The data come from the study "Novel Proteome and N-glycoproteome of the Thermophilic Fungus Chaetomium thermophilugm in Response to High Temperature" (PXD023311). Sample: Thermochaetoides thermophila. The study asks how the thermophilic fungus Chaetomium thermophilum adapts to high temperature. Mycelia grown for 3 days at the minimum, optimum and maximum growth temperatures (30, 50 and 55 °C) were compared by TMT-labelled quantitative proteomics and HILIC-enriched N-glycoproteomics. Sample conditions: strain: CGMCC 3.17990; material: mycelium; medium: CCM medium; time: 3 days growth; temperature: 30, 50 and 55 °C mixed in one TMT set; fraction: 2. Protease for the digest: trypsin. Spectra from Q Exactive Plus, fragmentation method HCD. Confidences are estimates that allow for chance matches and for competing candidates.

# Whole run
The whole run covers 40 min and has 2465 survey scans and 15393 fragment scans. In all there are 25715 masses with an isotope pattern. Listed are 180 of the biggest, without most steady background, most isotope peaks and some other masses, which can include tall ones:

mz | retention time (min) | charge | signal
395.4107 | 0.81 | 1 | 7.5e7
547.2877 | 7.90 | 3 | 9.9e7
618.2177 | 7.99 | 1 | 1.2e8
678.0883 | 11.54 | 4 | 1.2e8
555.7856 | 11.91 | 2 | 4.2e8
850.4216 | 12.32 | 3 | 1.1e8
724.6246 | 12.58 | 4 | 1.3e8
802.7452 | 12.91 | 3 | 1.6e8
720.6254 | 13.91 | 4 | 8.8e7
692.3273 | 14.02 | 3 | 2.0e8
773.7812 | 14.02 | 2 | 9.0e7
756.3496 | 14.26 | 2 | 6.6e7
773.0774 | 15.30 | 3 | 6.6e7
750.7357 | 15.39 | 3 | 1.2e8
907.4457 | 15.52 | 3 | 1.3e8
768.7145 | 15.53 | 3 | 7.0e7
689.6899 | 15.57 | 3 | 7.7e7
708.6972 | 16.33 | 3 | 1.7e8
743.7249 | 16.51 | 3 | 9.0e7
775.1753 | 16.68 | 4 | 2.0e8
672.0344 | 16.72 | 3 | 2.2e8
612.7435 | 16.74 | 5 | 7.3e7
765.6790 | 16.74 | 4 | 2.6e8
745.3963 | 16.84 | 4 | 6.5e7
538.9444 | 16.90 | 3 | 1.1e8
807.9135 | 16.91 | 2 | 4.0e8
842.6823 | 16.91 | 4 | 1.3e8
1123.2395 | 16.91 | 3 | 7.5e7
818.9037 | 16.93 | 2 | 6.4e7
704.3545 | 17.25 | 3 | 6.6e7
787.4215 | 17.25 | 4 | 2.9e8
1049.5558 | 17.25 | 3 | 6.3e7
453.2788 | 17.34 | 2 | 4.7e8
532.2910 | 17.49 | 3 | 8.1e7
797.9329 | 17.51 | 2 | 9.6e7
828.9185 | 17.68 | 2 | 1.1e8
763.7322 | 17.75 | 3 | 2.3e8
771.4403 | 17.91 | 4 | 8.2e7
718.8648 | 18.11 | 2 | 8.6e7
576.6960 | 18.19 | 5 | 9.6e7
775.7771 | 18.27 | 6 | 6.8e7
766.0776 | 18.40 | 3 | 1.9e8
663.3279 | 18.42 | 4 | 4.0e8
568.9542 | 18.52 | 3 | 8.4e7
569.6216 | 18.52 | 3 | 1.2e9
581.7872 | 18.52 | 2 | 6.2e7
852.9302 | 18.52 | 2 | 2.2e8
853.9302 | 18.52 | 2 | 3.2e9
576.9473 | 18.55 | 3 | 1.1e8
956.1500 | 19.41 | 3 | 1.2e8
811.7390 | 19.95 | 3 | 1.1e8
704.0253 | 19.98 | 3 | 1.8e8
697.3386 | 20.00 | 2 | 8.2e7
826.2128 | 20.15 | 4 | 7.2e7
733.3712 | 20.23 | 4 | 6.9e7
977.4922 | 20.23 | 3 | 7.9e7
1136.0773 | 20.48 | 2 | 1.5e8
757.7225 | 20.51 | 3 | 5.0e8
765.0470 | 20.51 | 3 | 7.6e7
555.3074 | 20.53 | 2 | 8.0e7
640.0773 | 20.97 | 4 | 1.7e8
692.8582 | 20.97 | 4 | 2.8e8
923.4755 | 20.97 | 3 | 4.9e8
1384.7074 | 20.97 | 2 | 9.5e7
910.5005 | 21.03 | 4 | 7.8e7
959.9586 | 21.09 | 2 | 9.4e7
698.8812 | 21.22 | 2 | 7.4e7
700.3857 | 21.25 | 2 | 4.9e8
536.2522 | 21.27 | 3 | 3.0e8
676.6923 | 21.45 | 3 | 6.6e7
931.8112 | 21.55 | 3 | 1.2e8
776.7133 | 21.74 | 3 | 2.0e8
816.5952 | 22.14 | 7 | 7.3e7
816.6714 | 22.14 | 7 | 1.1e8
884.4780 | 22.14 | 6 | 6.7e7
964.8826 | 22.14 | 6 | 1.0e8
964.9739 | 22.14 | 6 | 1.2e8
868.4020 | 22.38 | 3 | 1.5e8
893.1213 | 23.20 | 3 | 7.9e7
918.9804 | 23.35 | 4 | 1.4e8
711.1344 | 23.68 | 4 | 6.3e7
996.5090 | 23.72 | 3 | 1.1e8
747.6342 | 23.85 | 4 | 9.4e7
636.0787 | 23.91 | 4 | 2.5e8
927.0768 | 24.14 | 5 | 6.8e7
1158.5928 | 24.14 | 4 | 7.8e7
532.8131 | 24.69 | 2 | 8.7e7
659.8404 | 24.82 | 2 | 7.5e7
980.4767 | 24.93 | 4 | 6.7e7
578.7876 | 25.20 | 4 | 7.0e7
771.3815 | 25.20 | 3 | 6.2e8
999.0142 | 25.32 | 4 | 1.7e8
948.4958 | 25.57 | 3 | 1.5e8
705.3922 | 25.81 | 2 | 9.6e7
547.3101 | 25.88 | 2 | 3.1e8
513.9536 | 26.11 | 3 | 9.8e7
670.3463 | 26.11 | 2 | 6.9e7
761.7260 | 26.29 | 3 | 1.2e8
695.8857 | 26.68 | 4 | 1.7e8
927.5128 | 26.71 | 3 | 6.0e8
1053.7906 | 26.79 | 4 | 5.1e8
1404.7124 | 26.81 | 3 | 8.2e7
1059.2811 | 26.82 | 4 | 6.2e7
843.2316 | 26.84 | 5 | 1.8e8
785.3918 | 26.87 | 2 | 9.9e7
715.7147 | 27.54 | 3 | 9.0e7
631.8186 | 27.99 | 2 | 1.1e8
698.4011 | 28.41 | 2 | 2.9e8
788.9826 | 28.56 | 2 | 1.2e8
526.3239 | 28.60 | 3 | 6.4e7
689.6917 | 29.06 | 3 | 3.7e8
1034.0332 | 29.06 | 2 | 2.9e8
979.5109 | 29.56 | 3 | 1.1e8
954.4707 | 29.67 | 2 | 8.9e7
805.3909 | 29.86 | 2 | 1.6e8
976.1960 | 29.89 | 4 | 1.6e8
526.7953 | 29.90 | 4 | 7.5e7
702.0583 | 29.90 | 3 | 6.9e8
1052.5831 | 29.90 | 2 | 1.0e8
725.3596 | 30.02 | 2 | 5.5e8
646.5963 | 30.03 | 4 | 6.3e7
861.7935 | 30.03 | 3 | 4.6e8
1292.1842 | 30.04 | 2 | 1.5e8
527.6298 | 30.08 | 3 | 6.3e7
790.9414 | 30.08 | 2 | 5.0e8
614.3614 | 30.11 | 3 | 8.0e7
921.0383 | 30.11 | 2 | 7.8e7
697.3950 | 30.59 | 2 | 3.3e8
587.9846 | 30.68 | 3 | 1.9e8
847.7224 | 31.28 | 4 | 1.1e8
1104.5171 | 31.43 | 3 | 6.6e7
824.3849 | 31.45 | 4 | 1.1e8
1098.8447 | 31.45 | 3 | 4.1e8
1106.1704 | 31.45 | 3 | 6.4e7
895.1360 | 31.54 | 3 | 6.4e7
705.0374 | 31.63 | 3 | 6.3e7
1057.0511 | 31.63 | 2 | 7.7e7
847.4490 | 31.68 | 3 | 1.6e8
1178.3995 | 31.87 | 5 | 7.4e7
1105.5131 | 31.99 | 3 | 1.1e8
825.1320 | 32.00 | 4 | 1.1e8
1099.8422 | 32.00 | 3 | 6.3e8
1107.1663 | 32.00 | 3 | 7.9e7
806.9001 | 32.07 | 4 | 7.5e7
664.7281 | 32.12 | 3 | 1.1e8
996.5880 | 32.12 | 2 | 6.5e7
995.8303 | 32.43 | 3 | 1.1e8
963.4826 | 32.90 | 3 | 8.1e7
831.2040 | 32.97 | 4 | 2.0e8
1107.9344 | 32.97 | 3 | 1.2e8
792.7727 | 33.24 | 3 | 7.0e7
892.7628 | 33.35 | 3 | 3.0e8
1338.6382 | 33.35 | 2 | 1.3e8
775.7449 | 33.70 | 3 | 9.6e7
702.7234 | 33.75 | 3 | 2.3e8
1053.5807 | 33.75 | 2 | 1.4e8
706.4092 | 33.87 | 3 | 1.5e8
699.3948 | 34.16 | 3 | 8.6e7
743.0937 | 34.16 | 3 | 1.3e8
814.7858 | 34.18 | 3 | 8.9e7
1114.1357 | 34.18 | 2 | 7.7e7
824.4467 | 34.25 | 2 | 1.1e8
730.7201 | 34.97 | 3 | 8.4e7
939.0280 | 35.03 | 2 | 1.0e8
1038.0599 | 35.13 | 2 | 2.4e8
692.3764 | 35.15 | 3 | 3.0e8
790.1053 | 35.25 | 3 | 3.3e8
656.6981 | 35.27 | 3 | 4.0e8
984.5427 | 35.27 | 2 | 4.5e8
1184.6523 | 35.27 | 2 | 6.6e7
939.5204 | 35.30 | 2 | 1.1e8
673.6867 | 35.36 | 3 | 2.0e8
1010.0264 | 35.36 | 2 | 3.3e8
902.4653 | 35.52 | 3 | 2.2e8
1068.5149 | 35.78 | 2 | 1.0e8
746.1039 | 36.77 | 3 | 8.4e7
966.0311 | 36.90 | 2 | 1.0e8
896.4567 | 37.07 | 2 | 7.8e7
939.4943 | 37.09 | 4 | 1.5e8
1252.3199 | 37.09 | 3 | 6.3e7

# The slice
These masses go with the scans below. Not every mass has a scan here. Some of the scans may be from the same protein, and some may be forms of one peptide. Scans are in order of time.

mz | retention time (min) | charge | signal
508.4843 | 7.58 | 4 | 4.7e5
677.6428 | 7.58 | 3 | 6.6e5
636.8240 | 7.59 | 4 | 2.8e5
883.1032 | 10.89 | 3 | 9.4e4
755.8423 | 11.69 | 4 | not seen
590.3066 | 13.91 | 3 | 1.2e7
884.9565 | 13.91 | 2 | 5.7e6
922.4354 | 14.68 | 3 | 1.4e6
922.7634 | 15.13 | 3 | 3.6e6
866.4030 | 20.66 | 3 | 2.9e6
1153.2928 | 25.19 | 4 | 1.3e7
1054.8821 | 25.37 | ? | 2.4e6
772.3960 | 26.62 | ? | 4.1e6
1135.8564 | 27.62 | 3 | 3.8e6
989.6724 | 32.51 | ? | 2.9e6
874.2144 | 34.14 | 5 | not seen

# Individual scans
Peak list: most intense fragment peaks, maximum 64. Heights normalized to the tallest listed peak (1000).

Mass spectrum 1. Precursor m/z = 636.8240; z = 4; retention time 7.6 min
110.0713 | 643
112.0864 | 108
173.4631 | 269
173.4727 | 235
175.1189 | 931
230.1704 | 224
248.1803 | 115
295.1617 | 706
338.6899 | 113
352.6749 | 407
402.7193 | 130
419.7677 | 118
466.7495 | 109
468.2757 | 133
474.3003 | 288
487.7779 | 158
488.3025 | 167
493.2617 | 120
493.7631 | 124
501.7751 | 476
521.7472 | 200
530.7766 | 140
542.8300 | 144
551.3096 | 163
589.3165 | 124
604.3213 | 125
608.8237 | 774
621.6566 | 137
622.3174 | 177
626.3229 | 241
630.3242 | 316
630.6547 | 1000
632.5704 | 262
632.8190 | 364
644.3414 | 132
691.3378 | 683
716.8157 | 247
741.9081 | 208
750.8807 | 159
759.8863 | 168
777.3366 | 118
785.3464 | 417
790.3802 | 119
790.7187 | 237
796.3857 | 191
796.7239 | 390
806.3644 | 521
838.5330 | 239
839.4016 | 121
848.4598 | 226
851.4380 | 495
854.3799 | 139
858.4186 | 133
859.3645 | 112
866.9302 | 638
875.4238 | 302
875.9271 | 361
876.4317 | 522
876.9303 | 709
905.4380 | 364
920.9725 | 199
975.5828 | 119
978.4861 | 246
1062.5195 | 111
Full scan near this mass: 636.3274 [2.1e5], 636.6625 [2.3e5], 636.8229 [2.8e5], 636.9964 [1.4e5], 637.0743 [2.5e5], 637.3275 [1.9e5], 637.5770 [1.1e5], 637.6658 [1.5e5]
Fragment matches: y1 = 175.1189; y5 = 589.3165; y5++ = 295.1617; y6++ = 352.6749; y13++ = 716.8157; y14++ = 785.3464; b3 = 838.5330; b3++ = 419.7677; b4 = 975.5828; b4++ = 488.3025; b9++ = 741.9081; b12++ = 920.9725; b13++ = 978.4861; b17+++ = 790.7187; y8-NH3 = 859.3645; prec-NH3++++ = 632.5704; imm. H = 110.0713; imm. R-NH3 = 112.0864; whole tag = 230.1704; prec-NH3++++ M+1 = 632.8190
Putative peptide: (tmt)-K(tmt)NHHHGQGQWGDDGSNRR (strong)

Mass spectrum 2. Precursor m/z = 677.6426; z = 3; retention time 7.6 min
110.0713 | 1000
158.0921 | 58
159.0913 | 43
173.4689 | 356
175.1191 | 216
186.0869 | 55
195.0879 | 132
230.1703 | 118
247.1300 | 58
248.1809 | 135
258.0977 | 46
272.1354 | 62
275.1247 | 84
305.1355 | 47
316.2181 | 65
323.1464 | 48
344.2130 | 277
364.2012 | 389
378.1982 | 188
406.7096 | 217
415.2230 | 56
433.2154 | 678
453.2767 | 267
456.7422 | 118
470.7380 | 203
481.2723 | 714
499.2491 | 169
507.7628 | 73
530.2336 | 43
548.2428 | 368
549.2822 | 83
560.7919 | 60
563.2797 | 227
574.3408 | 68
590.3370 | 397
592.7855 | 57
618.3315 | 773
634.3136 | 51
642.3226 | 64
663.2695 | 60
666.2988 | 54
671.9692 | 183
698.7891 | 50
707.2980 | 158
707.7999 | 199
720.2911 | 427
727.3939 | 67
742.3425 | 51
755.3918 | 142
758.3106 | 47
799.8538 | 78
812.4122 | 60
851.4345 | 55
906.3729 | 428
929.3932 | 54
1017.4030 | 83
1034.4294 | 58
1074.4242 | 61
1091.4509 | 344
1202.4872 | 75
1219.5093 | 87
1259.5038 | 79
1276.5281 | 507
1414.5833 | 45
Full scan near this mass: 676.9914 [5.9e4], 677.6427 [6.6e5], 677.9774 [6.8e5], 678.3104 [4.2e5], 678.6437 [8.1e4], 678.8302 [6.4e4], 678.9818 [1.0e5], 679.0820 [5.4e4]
Fragment matches: y1 = 175.1191; y4 = 433.2154; y5 = 548.2428; y6 = 663.2695; y7 = 720.2911; y8 = 906.3729; y9 = 1034.4294; y10 = 1091.4509; y11 = 1219.5093; y12 = 1276.5281; y13++ = 707.2980; b1 = 344.2130; b2 = 481.2723; b3 = 618.3315; b4 = 755.3918; b4++ = 378.1982; b5 = 812.4122; b5++ = 406.7096; b6++ = 470.7380; b7++ = 499.2491; b8++ = 563.2797; b11++ = 742.3425; b12++ = 799.8538; y1-NH3 = 158.0921; y2-NH3 = 272.1354; y5-H2O = 530.2336; y9-NH3 = 1017.4030; y10-NH3 = 1074.4242; y11-NH3 = 1202.4872; y12-NH3 = 1259.5038; y13-NH3++ = 698.7891; a1 = 316.2181; a2 = 453.2767; a3 = 590.3370; a4 = 727.3939; prec-NH3+++ = 671.9692; internal GQ = 186.0869; internal HG = 195.0879; internal HH-CO = 247.1300; internal HH = 275.1247; internal HGQ = 323.1464; imm. H = 110.0713; imm. W = 159.0913; whole tag = 230.1703; y13++ M+1 = 707.7999
Putative peptide: (tmt)-NHHHGQGQWGDDGSNR (very strong)

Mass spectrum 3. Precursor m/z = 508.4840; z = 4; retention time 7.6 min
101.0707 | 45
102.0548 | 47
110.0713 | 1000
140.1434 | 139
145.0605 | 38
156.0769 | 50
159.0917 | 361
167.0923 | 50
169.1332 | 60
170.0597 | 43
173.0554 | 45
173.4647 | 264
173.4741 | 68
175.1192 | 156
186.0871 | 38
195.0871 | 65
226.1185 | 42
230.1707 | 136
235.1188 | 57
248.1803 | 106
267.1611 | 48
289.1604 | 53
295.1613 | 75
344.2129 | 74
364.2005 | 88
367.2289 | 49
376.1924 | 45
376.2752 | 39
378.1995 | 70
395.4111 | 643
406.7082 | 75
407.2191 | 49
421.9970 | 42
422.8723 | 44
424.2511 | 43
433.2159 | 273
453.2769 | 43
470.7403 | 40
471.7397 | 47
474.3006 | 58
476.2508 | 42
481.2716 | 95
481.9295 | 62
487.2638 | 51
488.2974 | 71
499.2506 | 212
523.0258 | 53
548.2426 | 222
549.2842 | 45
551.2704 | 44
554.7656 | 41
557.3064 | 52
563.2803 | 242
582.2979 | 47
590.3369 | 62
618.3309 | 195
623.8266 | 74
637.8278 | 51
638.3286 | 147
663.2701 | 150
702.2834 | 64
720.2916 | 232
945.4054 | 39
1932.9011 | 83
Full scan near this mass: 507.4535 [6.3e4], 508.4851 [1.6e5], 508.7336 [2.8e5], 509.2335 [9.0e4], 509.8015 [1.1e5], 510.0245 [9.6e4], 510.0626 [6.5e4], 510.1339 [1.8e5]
Same neutral mass as scan 2, at another charge and at about the same time. The peaks in common include scan 2's b6++, b7++, b8++, y1, y4, y5, y6 and y7.
Fragment matches: y1 = 175.1192; y2 = 289.1604; y3 = 376.1924; y4 = 433.2159; y5 = 548.2426; y6 = 663.2701; y7 = 720.2916; b1 = 344.2129; b2 = 481.2716; b3 = 618.3309; b4++ = 378.1995; b5++ = 406.7082; b6++ = 470.7403; b7++ = 499.2506; b8++ = 563.2803; y7-H2O = 702.2834; b8-NH3++ = 554.7656; a2 = 453.2769; a3 = 590.3369; internal GS = 145.0605; internal HG-CO = 167.0923; internal GD = 173.0554; internal GQ = 186.0871; internal HG = 195.0871; imm. Q = 101.0707; imm. H = 110.0713; imm. W = 159.0917; whole tag = 230.1707
Putative peptide: (tmt)-NHHHGQGQWGDDGSNR (very strong)

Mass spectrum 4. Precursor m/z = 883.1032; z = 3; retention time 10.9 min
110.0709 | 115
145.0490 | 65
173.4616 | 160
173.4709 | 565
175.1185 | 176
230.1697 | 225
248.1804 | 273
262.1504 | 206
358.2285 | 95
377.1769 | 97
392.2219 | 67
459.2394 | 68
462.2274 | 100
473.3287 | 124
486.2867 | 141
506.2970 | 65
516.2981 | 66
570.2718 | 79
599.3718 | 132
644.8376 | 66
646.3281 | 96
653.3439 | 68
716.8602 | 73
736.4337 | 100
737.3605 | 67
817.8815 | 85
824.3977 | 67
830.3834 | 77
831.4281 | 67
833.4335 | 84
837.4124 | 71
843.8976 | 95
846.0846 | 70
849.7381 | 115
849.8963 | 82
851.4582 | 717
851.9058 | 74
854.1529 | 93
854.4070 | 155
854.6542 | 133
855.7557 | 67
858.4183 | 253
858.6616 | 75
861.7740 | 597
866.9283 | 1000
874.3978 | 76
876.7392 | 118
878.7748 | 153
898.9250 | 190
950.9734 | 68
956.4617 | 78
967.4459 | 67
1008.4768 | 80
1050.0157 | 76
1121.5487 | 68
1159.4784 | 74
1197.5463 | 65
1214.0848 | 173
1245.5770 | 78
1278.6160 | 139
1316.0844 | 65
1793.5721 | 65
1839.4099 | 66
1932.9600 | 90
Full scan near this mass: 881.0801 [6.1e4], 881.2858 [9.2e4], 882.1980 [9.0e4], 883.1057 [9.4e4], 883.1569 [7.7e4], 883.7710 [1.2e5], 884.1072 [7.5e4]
Fragment matches: y1 = 175.1185; y2 = 262.1504; y5 = 570.2718; y12 = 1245.5770; y17++ = 898.9250; b1 = 358.2285; b2 = 486.2867; b3 = 599.3718; b4 = 736.4337; b5 = 851.4582; b9++ = 653.3439; y13-CH4SO = 1278.6160; y17-CH4SO++ = 866.9283; b9-NH3++ = 644.8376; prec-CH4SO+++ = 861.7740; imm. H = 110.0709; whole tag = 230.1697
Putative peptide: (tmt)-QQLHDPNSRPGASAM(ox)EIHGNSR (strong)

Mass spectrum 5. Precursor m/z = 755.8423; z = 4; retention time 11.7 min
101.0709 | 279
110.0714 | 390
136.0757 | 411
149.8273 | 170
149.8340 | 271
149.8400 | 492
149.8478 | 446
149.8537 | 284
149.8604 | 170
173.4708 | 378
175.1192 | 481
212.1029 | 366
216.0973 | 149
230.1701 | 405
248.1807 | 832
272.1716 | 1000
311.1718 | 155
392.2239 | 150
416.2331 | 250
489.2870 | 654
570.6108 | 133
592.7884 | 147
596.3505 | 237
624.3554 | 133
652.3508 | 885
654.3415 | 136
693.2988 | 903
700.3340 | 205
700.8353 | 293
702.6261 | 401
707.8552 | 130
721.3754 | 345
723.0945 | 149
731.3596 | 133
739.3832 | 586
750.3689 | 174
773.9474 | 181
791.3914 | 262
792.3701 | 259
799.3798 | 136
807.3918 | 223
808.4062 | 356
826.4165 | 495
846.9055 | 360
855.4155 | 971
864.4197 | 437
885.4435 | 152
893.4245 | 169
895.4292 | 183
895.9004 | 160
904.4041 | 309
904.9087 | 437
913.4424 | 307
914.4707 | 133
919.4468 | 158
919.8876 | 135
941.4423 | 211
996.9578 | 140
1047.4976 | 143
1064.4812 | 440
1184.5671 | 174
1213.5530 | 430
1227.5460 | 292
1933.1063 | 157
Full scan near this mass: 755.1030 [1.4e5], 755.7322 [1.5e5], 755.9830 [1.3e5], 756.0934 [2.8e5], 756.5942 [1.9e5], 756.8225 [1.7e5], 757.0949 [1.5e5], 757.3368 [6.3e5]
Fragment matches: y1 = 175.1192; y2 = 272.1716; y15++ = 904.4041; b3 = 489.2870; b4 = 652.3508; b5 = 739.3832; b6 = 826.4165; b7 = 913.4424; b10 = 1213.5530; y7-H3PO4 = 791.3914; y8-H3PO4 = 919.4468; y10-H3PO4 = 1184.5671; y10-H3PO4++ = 592.7884; y12-H3PO4++ = 700.3340; y15-H3PO4++ = 855.4155; y17-H3PO4++ = 941.4423; b5-H2O = 721.3754; b6-H2O = 808.4062; b7-H2O = 895.4292; a4 = 624.3554; internal PN = 212.1029; internal SQ = 216.0973; internal PNV = 311.1718; imm. Q = 101.0709; imm. H = 110.0714; imm. Y = 136.0757; whole tag = 230.1701; y12-H3PO4++ M+1 = 700.8353; y15++ M+1 = 904.9087
Putative peptide: (tmt)-TGTYSSSQGDPNVSQHQQHQGQS(ph)PR (strong)

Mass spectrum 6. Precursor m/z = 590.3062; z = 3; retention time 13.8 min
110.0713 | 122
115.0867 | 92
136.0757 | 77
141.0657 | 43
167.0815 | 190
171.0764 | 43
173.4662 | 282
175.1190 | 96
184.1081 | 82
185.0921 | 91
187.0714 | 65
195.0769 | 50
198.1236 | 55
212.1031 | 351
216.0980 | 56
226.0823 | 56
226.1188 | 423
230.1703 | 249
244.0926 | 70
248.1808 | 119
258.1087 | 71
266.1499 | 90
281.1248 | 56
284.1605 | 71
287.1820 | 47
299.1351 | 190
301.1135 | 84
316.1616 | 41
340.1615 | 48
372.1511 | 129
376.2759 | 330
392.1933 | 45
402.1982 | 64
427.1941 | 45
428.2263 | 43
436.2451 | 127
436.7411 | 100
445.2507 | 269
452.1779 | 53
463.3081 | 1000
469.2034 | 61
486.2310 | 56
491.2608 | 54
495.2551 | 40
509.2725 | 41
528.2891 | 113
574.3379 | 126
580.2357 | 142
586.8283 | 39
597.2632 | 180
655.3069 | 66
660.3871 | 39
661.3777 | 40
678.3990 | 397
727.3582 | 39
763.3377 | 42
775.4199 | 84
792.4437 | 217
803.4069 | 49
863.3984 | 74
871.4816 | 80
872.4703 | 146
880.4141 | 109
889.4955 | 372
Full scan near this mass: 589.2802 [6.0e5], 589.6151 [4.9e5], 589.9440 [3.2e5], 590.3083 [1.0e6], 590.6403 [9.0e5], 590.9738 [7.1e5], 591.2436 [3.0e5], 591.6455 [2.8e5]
Fragment matches: y1 = 376.2759; y2 = 463.3081; y4 = 678.3990; y5 = 792.4437; y6 = 889.4955; y6++ = 445.2507; y9++ = 586.8283; b3 = 258.1087; b4 = 372.1511; b5 = 469.2034; b6 = 597.2632; b9 = 880.4141; y3-NH3 = 574.3379; y3-H2O++ = 287.1820; y4-H2O = 660.3871; y4-NH3 = 661.3777; y5-NH3 = 775.4199; y6-H2O = 871.4816; y6-NH3 = 872.4703; y6-H2O++ = 436.2451; y6-NH3++ = 436.7411; b5-NH3 = 452.1779; b6-NH3 = 580.2357; b8-H2O = 763.3377; b9-NH3 = 863.3984; internal PS-H2O = 167.0815; internal NP-CO = 184.1081; internal PS = 185.0921; internal GE = 187.0714; internal PQ-CO = 198.1236; internal NP = 212.1031; internal SQ = 216.0980; internal EN-H2O = 226.0823; internal PQ = 226.1188; internal EN = 244.0926; internal PSV-H2O = 266.1499; internal PNS-H2O = 281.1248; internal PSV = 284.1605; internal PNS = 299.1351; internal GEN = 301.1135; internal NPQ = 340.1615; internal PNSQ = 427.1941; internal PSVPN = 495.2551; internal PQPSV = 509.2725; whole tag = 230.1703
Putative peptide: AGENPQPSVPNSQSK(tmt) (very strong)

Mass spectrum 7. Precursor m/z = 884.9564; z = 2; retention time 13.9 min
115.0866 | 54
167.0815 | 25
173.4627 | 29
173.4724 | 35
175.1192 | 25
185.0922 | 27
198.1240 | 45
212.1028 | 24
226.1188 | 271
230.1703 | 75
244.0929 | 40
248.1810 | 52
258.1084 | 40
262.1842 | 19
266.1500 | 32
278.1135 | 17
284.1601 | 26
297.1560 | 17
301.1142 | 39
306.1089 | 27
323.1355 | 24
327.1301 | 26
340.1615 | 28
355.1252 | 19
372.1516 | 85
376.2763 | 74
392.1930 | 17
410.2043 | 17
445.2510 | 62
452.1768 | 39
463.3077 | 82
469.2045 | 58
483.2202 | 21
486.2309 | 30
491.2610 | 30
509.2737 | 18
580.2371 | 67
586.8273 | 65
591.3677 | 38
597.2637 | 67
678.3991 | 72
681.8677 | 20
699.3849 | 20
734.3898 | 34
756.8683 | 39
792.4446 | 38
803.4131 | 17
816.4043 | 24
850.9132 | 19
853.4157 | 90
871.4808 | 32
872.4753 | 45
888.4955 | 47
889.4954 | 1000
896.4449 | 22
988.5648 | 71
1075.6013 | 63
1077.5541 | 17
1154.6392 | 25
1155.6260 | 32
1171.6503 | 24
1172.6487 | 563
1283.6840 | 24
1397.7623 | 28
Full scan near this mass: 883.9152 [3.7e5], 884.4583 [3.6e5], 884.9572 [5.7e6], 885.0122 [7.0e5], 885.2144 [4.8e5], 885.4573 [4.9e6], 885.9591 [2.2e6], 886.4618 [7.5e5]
Same neutral mass as scan 6, in a different charge state and at about the same time. Recurring here: scan 6's b5, b6, y1, y2, y4, y5, y6 and y9++.
Fragment matches: y1 = 376.2763; y2 = 463.3077; y3 = 591.3677; y4 = 678.3991; y5 = 792.4446; y6 = 889.4954; y7 = 988.5648; y8 = 1075.6013; y9 = 1172.6487; y9++ = 586.8273; y11 = 1397.7623; y11++ = 699.3849; b3 = 258.1084; b4 = 372.1516; b5 = 469.2045; b6 = 597.2637; y6-H2O = 871.4808; y6-NH3 = 872.4753; y9-H2O = 1154.6392; y9-NH3 = 1155.6260; y10-NH3 = 1283.6840; b4-NH3 = 355.1252; b5-NH3 = 452.1768; b6-NH3 = 580.2371; internal PS-H2O = 167.0815; internal PS = 185.0922; internal PQ-CO = 198.1240; internal NP = 212.1028; internal PQ = 226.1188; internal EN = 244.0929; internal PSV-H2O = 266.1500; internal PSV = 284.1601; internal GEN = 301.1142; internal NPQ = 340.1615; internal PQPS = 410.2043; internal PQPSV = 509.2737; whole tag = 230.1703
Putative peptide: AGENPQPSVPNSQSK(tmt) (very strong)

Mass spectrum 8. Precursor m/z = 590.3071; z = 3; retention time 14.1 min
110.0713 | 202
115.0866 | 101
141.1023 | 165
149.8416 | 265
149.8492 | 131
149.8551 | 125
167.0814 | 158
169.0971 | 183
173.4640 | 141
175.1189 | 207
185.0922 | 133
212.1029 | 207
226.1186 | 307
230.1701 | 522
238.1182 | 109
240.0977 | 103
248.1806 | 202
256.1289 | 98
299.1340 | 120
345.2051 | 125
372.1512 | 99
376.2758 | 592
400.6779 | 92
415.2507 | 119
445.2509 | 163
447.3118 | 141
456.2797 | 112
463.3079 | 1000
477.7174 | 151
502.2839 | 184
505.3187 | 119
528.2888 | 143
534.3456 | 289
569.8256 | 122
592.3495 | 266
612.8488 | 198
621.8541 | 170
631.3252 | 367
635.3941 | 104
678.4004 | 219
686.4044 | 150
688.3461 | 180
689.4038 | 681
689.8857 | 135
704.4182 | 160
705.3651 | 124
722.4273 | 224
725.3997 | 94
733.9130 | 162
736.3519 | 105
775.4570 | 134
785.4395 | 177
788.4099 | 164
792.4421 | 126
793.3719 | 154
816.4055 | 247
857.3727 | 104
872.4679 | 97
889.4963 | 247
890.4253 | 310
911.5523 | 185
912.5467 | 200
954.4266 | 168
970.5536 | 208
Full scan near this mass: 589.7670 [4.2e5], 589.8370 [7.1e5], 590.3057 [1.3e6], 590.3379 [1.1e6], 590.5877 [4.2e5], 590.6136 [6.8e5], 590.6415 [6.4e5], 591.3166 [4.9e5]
Same neutral mass as scan 7, at another charge and at about the same time. The peaks in common include scan 7's b4, y1, y2, y4, y5 and y6.
Fragment matches: y1 = 376.2758; y2 = 463.3079; y4 = 678.4004; y5 = 792.4421; y6 = 889.4963; y6++ = 445.2509; b4 = 372.1512; y6-NH3 = 872.4679; y7-H2O = 970.5536; b3-H2O = 240.0977; internal PNS = 299.1340; whole tag = 230.1701
Putative peptide: AGENPQPSVPNSQSK(tmt) (strong)

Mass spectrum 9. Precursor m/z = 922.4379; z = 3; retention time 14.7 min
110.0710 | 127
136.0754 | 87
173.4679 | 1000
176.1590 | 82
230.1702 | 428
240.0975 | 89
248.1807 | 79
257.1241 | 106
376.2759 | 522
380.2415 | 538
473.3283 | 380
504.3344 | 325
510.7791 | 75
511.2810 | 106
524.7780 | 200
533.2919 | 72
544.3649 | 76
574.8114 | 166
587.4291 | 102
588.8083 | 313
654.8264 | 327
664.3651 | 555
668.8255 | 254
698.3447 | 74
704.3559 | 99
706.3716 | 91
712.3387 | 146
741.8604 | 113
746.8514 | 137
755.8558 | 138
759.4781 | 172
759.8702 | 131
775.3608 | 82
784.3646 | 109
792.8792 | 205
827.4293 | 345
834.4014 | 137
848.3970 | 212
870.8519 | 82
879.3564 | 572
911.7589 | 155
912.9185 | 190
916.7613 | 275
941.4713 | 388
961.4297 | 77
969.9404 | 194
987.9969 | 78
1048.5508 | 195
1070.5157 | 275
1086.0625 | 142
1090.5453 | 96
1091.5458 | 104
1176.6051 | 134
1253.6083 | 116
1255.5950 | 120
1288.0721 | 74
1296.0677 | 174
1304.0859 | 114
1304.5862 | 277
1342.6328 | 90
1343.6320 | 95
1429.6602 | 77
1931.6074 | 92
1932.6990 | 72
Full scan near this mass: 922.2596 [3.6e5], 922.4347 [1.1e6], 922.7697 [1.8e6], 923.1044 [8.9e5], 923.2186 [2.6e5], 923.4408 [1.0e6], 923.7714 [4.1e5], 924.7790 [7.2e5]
Fragment matches: y1 = 376.2759; y2 = 504.3344; y3 = 664.3651; y4 = 827.4293; y5 = 941.4713; y6 = 1070.5157; y8 = 1255.5950; y9 = 1342.6328; y10 = 1429.6602; b1 = 587.4291; b3 = 759.4781; b3++ = 380.2415; b5 = 1048.5508; b5++ = 524.7780; b6 = 1176.6051; b6++ = 588.8083; b7++ = 668.8255; b8++ = 712.3387; b9++ = 755.8558; b10++ = 784.3646; b11++ = 848.3970; b12++ = 912.9185; b13++ = 969.9404; b9-H2O++ = 746.8514; b10-H2O++ = 775.3608; b13-NH3++ = 961.4297; prec-NH3+++ = 916.7613; imm. Y = 136.0754; whole tag = 230.1702; y9 M+1 = 1343.6320
Putative peptide: (tmt)-K(tmt)GDC(cam)EQC(cam)SSGQENYC(cam)QK(tmt) (very strong)

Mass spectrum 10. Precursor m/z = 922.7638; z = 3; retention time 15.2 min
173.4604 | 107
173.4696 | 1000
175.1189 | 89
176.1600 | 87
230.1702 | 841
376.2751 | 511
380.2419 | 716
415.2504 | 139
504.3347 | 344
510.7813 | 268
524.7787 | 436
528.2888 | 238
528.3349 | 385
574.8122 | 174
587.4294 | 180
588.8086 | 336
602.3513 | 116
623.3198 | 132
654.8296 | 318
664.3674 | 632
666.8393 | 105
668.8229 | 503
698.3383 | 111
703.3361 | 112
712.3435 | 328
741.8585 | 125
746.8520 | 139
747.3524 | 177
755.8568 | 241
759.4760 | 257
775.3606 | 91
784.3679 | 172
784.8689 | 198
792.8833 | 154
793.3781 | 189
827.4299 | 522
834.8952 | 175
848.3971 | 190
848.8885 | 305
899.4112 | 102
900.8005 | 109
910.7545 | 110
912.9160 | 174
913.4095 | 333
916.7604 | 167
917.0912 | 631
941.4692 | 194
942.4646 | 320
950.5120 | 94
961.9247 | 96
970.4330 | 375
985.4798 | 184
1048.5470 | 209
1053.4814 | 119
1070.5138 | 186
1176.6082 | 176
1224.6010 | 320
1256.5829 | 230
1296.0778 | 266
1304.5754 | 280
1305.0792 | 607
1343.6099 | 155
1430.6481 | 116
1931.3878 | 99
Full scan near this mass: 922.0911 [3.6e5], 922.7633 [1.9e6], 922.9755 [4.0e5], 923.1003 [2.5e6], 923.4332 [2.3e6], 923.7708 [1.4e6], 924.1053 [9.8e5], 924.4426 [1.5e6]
Against scan 9, the neutral mass is about 0.98 Da heavier. Recurring here: that scan's b9++, b10++, y1, y2, y3, y4, y5 and y6. Moved by the same mass, divided by the ion's charge: that scan's b11++ to 848.8885, b12++ to 913.4095, b13++ to 970.4330, y8 to 1256.5829, y9 to 1343.6099.
Fragment matches: y1 = 376.2751; y2 = 504.3347; y3 = 664.3674; y4 = 827.4299; y5 = 941.4692; y6 = 1070.5138; y8 = 1256.5829; y9 = 1343.6099; y10 = 1430.6481; b1 = 587.4294; b3 = 759.4760; b3++ = 380.2419; b5 = 1048.5470; b5++ = 524.7787; b6 = 1176.6082; b6++ = 588.8086; b7++ = 668.8229; b8++ = 712.3435; b9++ = 755.8568; b10++ = 784.3679; b11++ = 848.8885; b12++ = 913.4095; b13++ = 970.4330; y6-NH3 = 1053.4814; b8-H2O++ = 703.3361; b9-H2O++ = 746.8520; b10-H2O++ = 775.3606; b13-NH3++ = 961.9247; prec-H2O+++ = 916.7604; prec-NH3+++ = 917.0912; whole tag = 230.1702; b9-H2O++ M+1 = 747.3524; b10++ M+1 = 784.8689
Putative peptide: (tmt)-K(tmt)GDC(cam)EQC(cam)SSGQ(deam)ENYC(cam)QK(tmt) (moderate) or (tmt)-K(tmt)GDC(cam)EQC(cam)SSGQEN(deam)YC(cam)QK(tmt) (very weak)
Same sequence; the site is what is uncertain.

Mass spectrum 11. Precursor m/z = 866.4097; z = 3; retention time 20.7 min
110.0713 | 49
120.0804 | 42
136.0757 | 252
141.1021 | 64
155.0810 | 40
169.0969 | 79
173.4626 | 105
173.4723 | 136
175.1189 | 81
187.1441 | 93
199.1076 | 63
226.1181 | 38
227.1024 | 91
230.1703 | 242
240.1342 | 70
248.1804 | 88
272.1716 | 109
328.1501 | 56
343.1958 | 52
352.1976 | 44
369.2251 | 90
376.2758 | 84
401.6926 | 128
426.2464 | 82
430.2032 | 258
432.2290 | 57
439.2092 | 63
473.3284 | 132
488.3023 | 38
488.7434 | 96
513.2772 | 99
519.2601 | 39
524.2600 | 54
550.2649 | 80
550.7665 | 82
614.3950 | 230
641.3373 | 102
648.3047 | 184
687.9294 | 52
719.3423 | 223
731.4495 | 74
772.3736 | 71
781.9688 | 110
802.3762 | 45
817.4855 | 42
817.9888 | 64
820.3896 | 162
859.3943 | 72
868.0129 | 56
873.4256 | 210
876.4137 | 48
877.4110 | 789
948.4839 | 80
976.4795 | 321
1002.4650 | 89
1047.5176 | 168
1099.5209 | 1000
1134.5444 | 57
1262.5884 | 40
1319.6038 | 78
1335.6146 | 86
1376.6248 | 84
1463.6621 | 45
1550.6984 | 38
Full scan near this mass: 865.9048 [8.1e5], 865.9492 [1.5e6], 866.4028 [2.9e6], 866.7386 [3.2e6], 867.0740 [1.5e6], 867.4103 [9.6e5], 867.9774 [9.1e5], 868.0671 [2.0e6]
Fragment matches: y1 = 175.1189; y2 = 272.1716; y3 = 369.2251; y4 = 426.2464; y5 = 513.2772; y6 = 641.3373; y7 = 772.3736; y8 = 873.4256; y9 = 1002.4650; y10 = 1099.5209; y10++ = 550.2649; y11 = 1262.5884; y12 = 1319.6038; y13 = 1376.6248; y14 = 1463.6621; y15 = 1550.6984; b2 = 432.2290; b3 = 519.2601; b4 = 648.3047; b5 = 719.3423; b6 = 820.3896; b7 = 877.4110; b8 = 976.4795; b9 = 1047.5176; b10 = 1134.5444; b13 = 1335.6146; y3-NH3 = 352.1976; b6-H2O = 802.3762; b7-H2O = 859.3943; a8 = 948.4839; internal GP = 155.0810; internal PE-CO = 199.1076; internal PE = 227.1024; internal PET = 328.1501; imm. Y = 136.0757; whole tag = 230.1703; y10++ M+1 = 550.7665
Putative peptide: (tmt)-SDSEATGVASSGGYPETMQSGPPR (very strong)

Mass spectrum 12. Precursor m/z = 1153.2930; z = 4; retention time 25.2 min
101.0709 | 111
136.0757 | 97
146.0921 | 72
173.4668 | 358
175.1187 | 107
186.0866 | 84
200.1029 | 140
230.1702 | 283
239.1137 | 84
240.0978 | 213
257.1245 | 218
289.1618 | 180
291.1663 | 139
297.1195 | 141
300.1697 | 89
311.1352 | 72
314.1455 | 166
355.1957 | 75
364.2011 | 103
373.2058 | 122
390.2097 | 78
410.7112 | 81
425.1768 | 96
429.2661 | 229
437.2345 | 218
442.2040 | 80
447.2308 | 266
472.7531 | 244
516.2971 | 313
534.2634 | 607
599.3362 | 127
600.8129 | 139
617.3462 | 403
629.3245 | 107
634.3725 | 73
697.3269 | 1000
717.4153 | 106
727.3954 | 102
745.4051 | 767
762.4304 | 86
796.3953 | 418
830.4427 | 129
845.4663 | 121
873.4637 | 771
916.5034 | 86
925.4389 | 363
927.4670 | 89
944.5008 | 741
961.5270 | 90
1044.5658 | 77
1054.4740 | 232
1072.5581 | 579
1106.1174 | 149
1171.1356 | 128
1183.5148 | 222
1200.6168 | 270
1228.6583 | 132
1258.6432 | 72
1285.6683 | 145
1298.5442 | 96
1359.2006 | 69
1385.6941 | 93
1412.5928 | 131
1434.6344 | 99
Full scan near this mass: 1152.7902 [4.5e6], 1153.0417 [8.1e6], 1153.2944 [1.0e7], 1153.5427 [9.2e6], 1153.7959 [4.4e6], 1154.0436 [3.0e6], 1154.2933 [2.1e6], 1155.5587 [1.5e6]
Fragment matches: y1 = 175.1187; y3 = 289.1618; y4 = 390.2097; y5 = 447.2308; y6 = 534.2634; y7 = 697.3269; y8 = 796.3953; y9 = 925.4389; y10 = 1054.4740; y11 = 1183.5148; y12 = 1298.5442; y13 = 1412.5928; y24++ = 1434.6344; b3 = 429.2661; b4 = 516.2971; b5 = 617.3462; b6 = 745.4051; b7 = 873.4637; b8 = 944.5008; b9 = 1072.5581; b10 = 1200.6168; b12 = 1385.6941; b17++ = 1106.1174; b20++ = 1285.6683; b21++ = 1359.2006; b5-H2O = 599.3362; b6-H2O = 727.3954; b8-NH3 = 927.4670; a7 = 845.4663; a8 = 916.5034; a9 = 1044.5658; internal QG = 186.0866; internal QA = 200.1029; internal QQ = 257.1245; internal QQG = 314.1455; internal QQGQ = 442.2040; imm. Q = 101.0709; imm. Y = 136.0757; whole tag = 230.1702
Putative peptide: (tmt)-AGASTQQAQQGQQQVLK(tmt)EDDFYGSGDNDEEEVYSGTGGR with an M+2 precursor (very strong)

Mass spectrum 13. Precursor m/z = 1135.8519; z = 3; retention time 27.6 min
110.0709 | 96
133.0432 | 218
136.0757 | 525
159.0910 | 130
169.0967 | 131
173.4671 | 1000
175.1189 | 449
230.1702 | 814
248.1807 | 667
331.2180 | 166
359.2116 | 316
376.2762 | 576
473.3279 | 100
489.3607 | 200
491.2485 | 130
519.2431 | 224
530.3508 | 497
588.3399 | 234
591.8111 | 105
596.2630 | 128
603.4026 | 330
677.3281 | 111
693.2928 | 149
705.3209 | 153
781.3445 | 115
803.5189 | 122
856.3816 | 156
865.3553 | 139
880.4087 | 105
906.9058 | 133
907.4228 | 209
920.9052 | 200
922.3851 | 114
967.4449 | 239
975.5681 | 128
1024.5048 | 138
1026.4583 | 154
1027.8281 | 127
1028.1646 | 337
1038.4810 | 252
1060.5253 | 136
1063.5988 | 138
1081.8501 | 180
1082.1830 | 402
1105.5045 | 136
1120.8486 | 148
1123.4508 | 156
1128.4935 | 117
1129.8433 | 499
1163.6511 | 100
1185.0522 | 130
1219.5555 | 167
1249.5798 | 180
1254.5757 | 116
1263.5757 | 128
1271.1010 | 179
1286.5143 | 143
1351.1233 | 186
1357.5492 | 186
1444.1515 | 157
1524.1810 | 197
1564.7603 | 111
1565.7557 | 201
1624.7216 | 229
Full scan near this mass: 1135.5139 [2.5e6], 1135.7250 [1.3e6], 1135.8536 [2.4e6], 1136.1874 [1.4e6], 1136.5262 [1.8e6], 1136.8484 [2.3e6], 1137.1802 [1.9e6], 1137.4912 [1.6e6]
Fragment matches: y1 = 175.1189; y4 = 596.2630; y6 = 781.3445; y7 = 880.4087; y8 = 967.4449; y9 = 1038.4810; y12++ = 677.3281; y14 = 1564.7603; y18++ = 1024.5048; b1 = 359.2116; b2 = 519.2431; b3 = 705.3209; b4 = 865.3553; b5 = 922.3851; b7 = 1123.4508; b8 = 1286.5143; b9 = 1357.5492; b12++ = 856.3816; b13++ = 920.9052; b15++ = 1026.4583; b19++ = 1219.5555; b20-NH3++ = 1254.5757; a1 = 331.2180; a2 = 491.2485; prec-NH3+++ = 1129.8433; imm. C(cam) = 133.0432; imm. Y = 136.0757; imm. W = 159.0910; whole tag = 230.1702; y14 M+1 = 1565.7557
Putative peptide: (tmt)-EC(cam)WC(cam)GNSYAPTREPNTTLASVANC(cam)NFR with an M+1 precursor (strong)

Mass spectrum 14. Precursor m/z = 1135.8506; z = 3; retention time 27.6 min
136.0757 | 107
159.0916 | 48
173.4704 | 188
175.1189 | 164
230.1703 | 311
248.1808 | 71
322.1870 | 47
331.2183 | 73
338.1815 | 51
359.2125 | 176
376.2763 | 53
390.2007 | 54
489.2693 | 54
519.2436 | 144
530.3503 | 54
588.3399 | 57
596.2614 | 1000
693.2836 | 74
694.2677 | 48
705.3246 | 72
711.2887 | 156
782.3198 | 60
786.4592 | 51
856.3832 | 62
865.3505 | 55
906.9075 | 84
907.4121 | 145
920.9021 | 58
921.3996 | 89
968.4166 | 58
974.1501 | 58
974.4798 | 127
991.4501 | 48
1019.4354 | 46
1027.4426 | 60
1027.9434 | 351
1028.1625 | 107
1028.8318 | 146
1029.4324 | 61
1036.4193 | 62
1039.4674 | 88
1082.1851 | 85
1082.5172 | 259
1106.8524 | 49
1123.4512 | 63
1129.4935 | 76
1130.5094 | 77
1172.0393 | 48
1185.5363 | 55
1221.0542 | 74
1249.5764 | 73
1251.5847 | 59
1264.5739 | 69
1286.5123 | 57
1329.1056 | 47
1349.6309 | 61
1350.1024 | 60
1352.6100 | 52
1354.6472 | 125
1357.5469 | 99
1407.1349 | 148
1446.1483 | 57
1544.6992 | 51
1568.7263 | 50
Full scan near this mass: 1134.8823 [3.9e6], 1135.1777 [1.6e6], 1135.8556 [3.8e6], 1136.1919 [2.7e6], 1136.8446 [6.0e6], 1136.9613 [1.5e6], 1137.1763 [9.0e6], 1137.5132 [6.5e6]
Fragment matches: y1 = 175.1189; y2 = 322.1870; y4 = 596.2614; y5 = 711.2887; y6 = 782.3198; y8 = 968.4166; y9 = 1039.4674; y12 = 1354.6472; b1 = 359.2125; b2 = 519.2436; b3 = 705.3246; b4 = 865.3505; b6 = 1036.4193; b7 = 1123.4512; b8 = 1286.5123; b9 = 1357.5469; b12++ = 856.3832; b13++ = 920.9021; y5-NH3 = 694.2677; a1 = 331.2183; imm. Y = 136.0757; imm. W = 159.0916; whole tag = 230.1703; b13++ M+1 = 921.3996
Putative peptide: (tmt)-EC(cam)WC(cam)GNSYAPTREPNTTLASVAN(deam)C(cam)NFR (very strong)

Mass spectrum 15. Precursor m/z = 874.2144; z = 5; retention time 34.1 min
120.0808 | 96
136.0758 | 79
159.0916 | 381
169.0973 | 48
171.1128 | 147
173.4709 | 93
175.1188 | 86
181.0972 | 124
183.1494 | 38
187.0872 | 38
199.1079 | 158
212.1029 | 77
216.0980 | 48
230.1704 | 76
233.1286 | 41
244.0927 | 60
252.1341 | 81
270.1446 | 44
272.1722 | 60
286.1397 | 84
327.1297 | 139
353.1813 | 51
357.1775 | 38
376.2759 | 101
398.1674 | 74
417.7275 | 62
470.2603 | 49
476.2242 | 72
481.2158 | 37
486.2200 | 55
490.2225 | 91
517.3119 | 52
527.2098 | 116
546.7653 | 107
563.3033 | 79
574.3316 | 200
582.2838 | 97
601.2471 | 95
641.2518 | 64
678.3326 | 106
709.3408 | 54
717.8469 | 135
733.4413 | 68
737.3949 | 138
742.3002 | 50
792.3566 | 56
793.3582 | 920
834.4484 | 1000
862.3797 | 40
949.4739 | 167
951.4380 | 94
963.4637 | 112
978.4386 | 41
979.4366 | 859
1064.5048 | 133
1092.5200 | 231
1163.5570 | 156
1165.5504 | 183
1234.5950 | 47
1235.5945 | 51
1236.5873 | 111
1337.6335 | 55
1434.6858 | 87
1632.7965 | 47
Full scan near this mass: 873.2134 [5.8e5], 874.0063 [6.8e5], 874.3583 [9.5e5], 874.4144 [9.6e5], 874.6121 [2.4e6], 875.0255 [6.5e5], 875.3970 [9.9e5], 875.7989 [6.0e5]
Fragment matches: y1 = 175.1188; y5 = 517.3119; y6 = 574.3316; y7 = 737.3949; y8 = 834.4484; y8++ = 417.7275; y9 = 949.4739; y10 = 1064.5048; y11 = 1165.5504; y12 = 1236.5873; y13 = 1337.6335; y14 = 1434.6858; y14++ = 717.8469; b3 = 563.3033; b4 = 678.3326; b5 = 793.3582; b6 = 979.4366; b7 = 1092.5200; b8 = 1163.5570; b9 = 1234.5950; y14-NH3++ = 709.3408; a6 = 951.4380; internal GL = 171.1128; internal PT-H2O = 181.0972; internal PT = 199.1079; internal PN = 212.1029; internal NT = 216.0980; internal EN = 244.0927; internal PTA-H2O = 252.1341; internal PTA = 270.1446; internal N(deam)GL = 286.1397; internal PND = 327.1297; internal AN(deam)GL = 357.1775; internal PNDA = 398.1674; internal PTATD = 486.2200; internal PNDAE = 527.2098; internal PTATDD = 601.2471; internal PNDAEN = 641.2518; imm. F = 120.0808; imm. Y = 136.0758; imm. W = 159.0916; whole tag = 230.1704; b9 M+1 = 1235.5945
Putative peptide: (tmt)-FADDDWLAAN(deam)GLLPNDAENTSSSVPTPTATDDPYGGATIR with an M+1 precursor (weak) or (tmt)-FADDDWLAAN(deam)GLLPN(deam)DAENTSSSVPTPTATDDPYGGATIR (very weak) or (tmt)-FADDDWLAAN(deam)GLLPNDAEN(deam)TSSSVPTPTATDDPYGGATIR (very weak) or (tmt)-FADDDWLAANGLLPN(deam)DAENTSSSVPTPTATDDPYGGATIR with an M+1 precursor (very weak)

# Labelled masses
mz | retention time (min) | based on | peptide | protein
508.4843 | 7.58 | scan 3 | (tmt)-NHHHGQGQWGDDGSNR | von willebrand factor (VWF) type A domain-containing protein (G0S6B4)
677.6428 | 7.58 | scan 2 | (tmt)-NHHHGQGQWGDDGSNR | von willebrand factor (VWF) type A domain-containing protein (G0S6B4)
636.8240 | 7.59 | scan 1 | (tmt)-K(tmt)NHHHGQGQWGDDGSNRR | von willebrand factor (VWF) type A domain-containing protein (G0S6B4)
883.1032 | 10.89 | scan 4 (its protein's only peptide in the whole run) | (tmt)-QQLHDPNSRPGASAM(ox)EIHGNSR | non-specific serine/threonine protein kinase (G0S9A6) (rests on one peptide)
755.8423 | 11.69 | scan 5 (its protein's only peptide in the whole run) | (tmt)-TGTYSSSQGDPNVSQHQQHQGQS(ph)PR | Putative WD repeat protein (G0SAT9) (rests on one peptide)
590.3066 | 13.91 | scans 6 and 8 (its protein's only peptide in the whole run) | AGENPQPSVPNSQSK(tmt) | Uracil catabolism protein (G0S764) (rests on one peptide)
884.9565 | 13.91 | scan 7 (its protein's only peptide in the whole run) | AGENPQPSVPNSQSK(tmt) | Uracil catabolism protein (G0S764) (rests on one peptide)
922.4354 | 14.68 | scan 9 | (tmt)-K(tmt)GDC(cam)EQC(cam)SSGQENYC(cam)QK(tmt) | alcohol dehydrogenase (NADP(+)) (G0RYU3)
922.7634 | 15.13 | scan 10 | (tmt)-K(tmt)GDC(cam)EQC(cam)SSGQ(deam)ENYC(cam)QK(tmt) (site uncertain) | alcohol dehydrogenase (NADP(+)) (G0RYU3)
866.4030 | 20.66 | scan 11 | (tmt)-SDSEATGVASSGGYPETMQSGPPR | von willebrand factor (VWF) type A domain-containing protein (G0S6B4)
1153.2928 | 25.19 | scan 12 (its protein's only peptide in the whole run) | (tmt)-AGASTQQAQQGQQQVLK(tmt)EDDFYGSGDNDEEEVYSGTGGR with an M+2 precursor | ER membrane protein complex subunit 10 (G0S1G5) (rests on one peptide)
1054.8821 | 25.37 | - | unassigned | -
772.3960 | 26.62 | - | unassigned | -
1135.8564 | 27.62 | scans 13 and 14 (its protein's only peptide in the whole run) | (tmt)-EC(cam)WC(cam)GNSYAPTREPNTTLASVAN(deam)C(cam)NFR | WSC domain-containing protein (G0S7P0) (rests on one peptide)
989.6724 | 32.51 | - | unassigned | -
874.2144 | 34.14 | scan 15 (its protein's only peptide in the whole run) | (tmt)-FADDDWLAAN(deam)GLLPNDAENTSSSVPTPTATDDPYGGATIR with an M+1 precursor (only a guess) | Cystathionine beta-synthase (G0S402), if the peptide is right (rests on one peptide)

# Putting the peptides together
- Scans 1, 2, 3 and 11: 3 peptides of von willebrand factor (VWF) type A domain-containing protein (CTHT_0026150, G0S6B4, Chaetomium thermophilum). These scans cover residues 281-304 and 466-483 of its 1161 residues.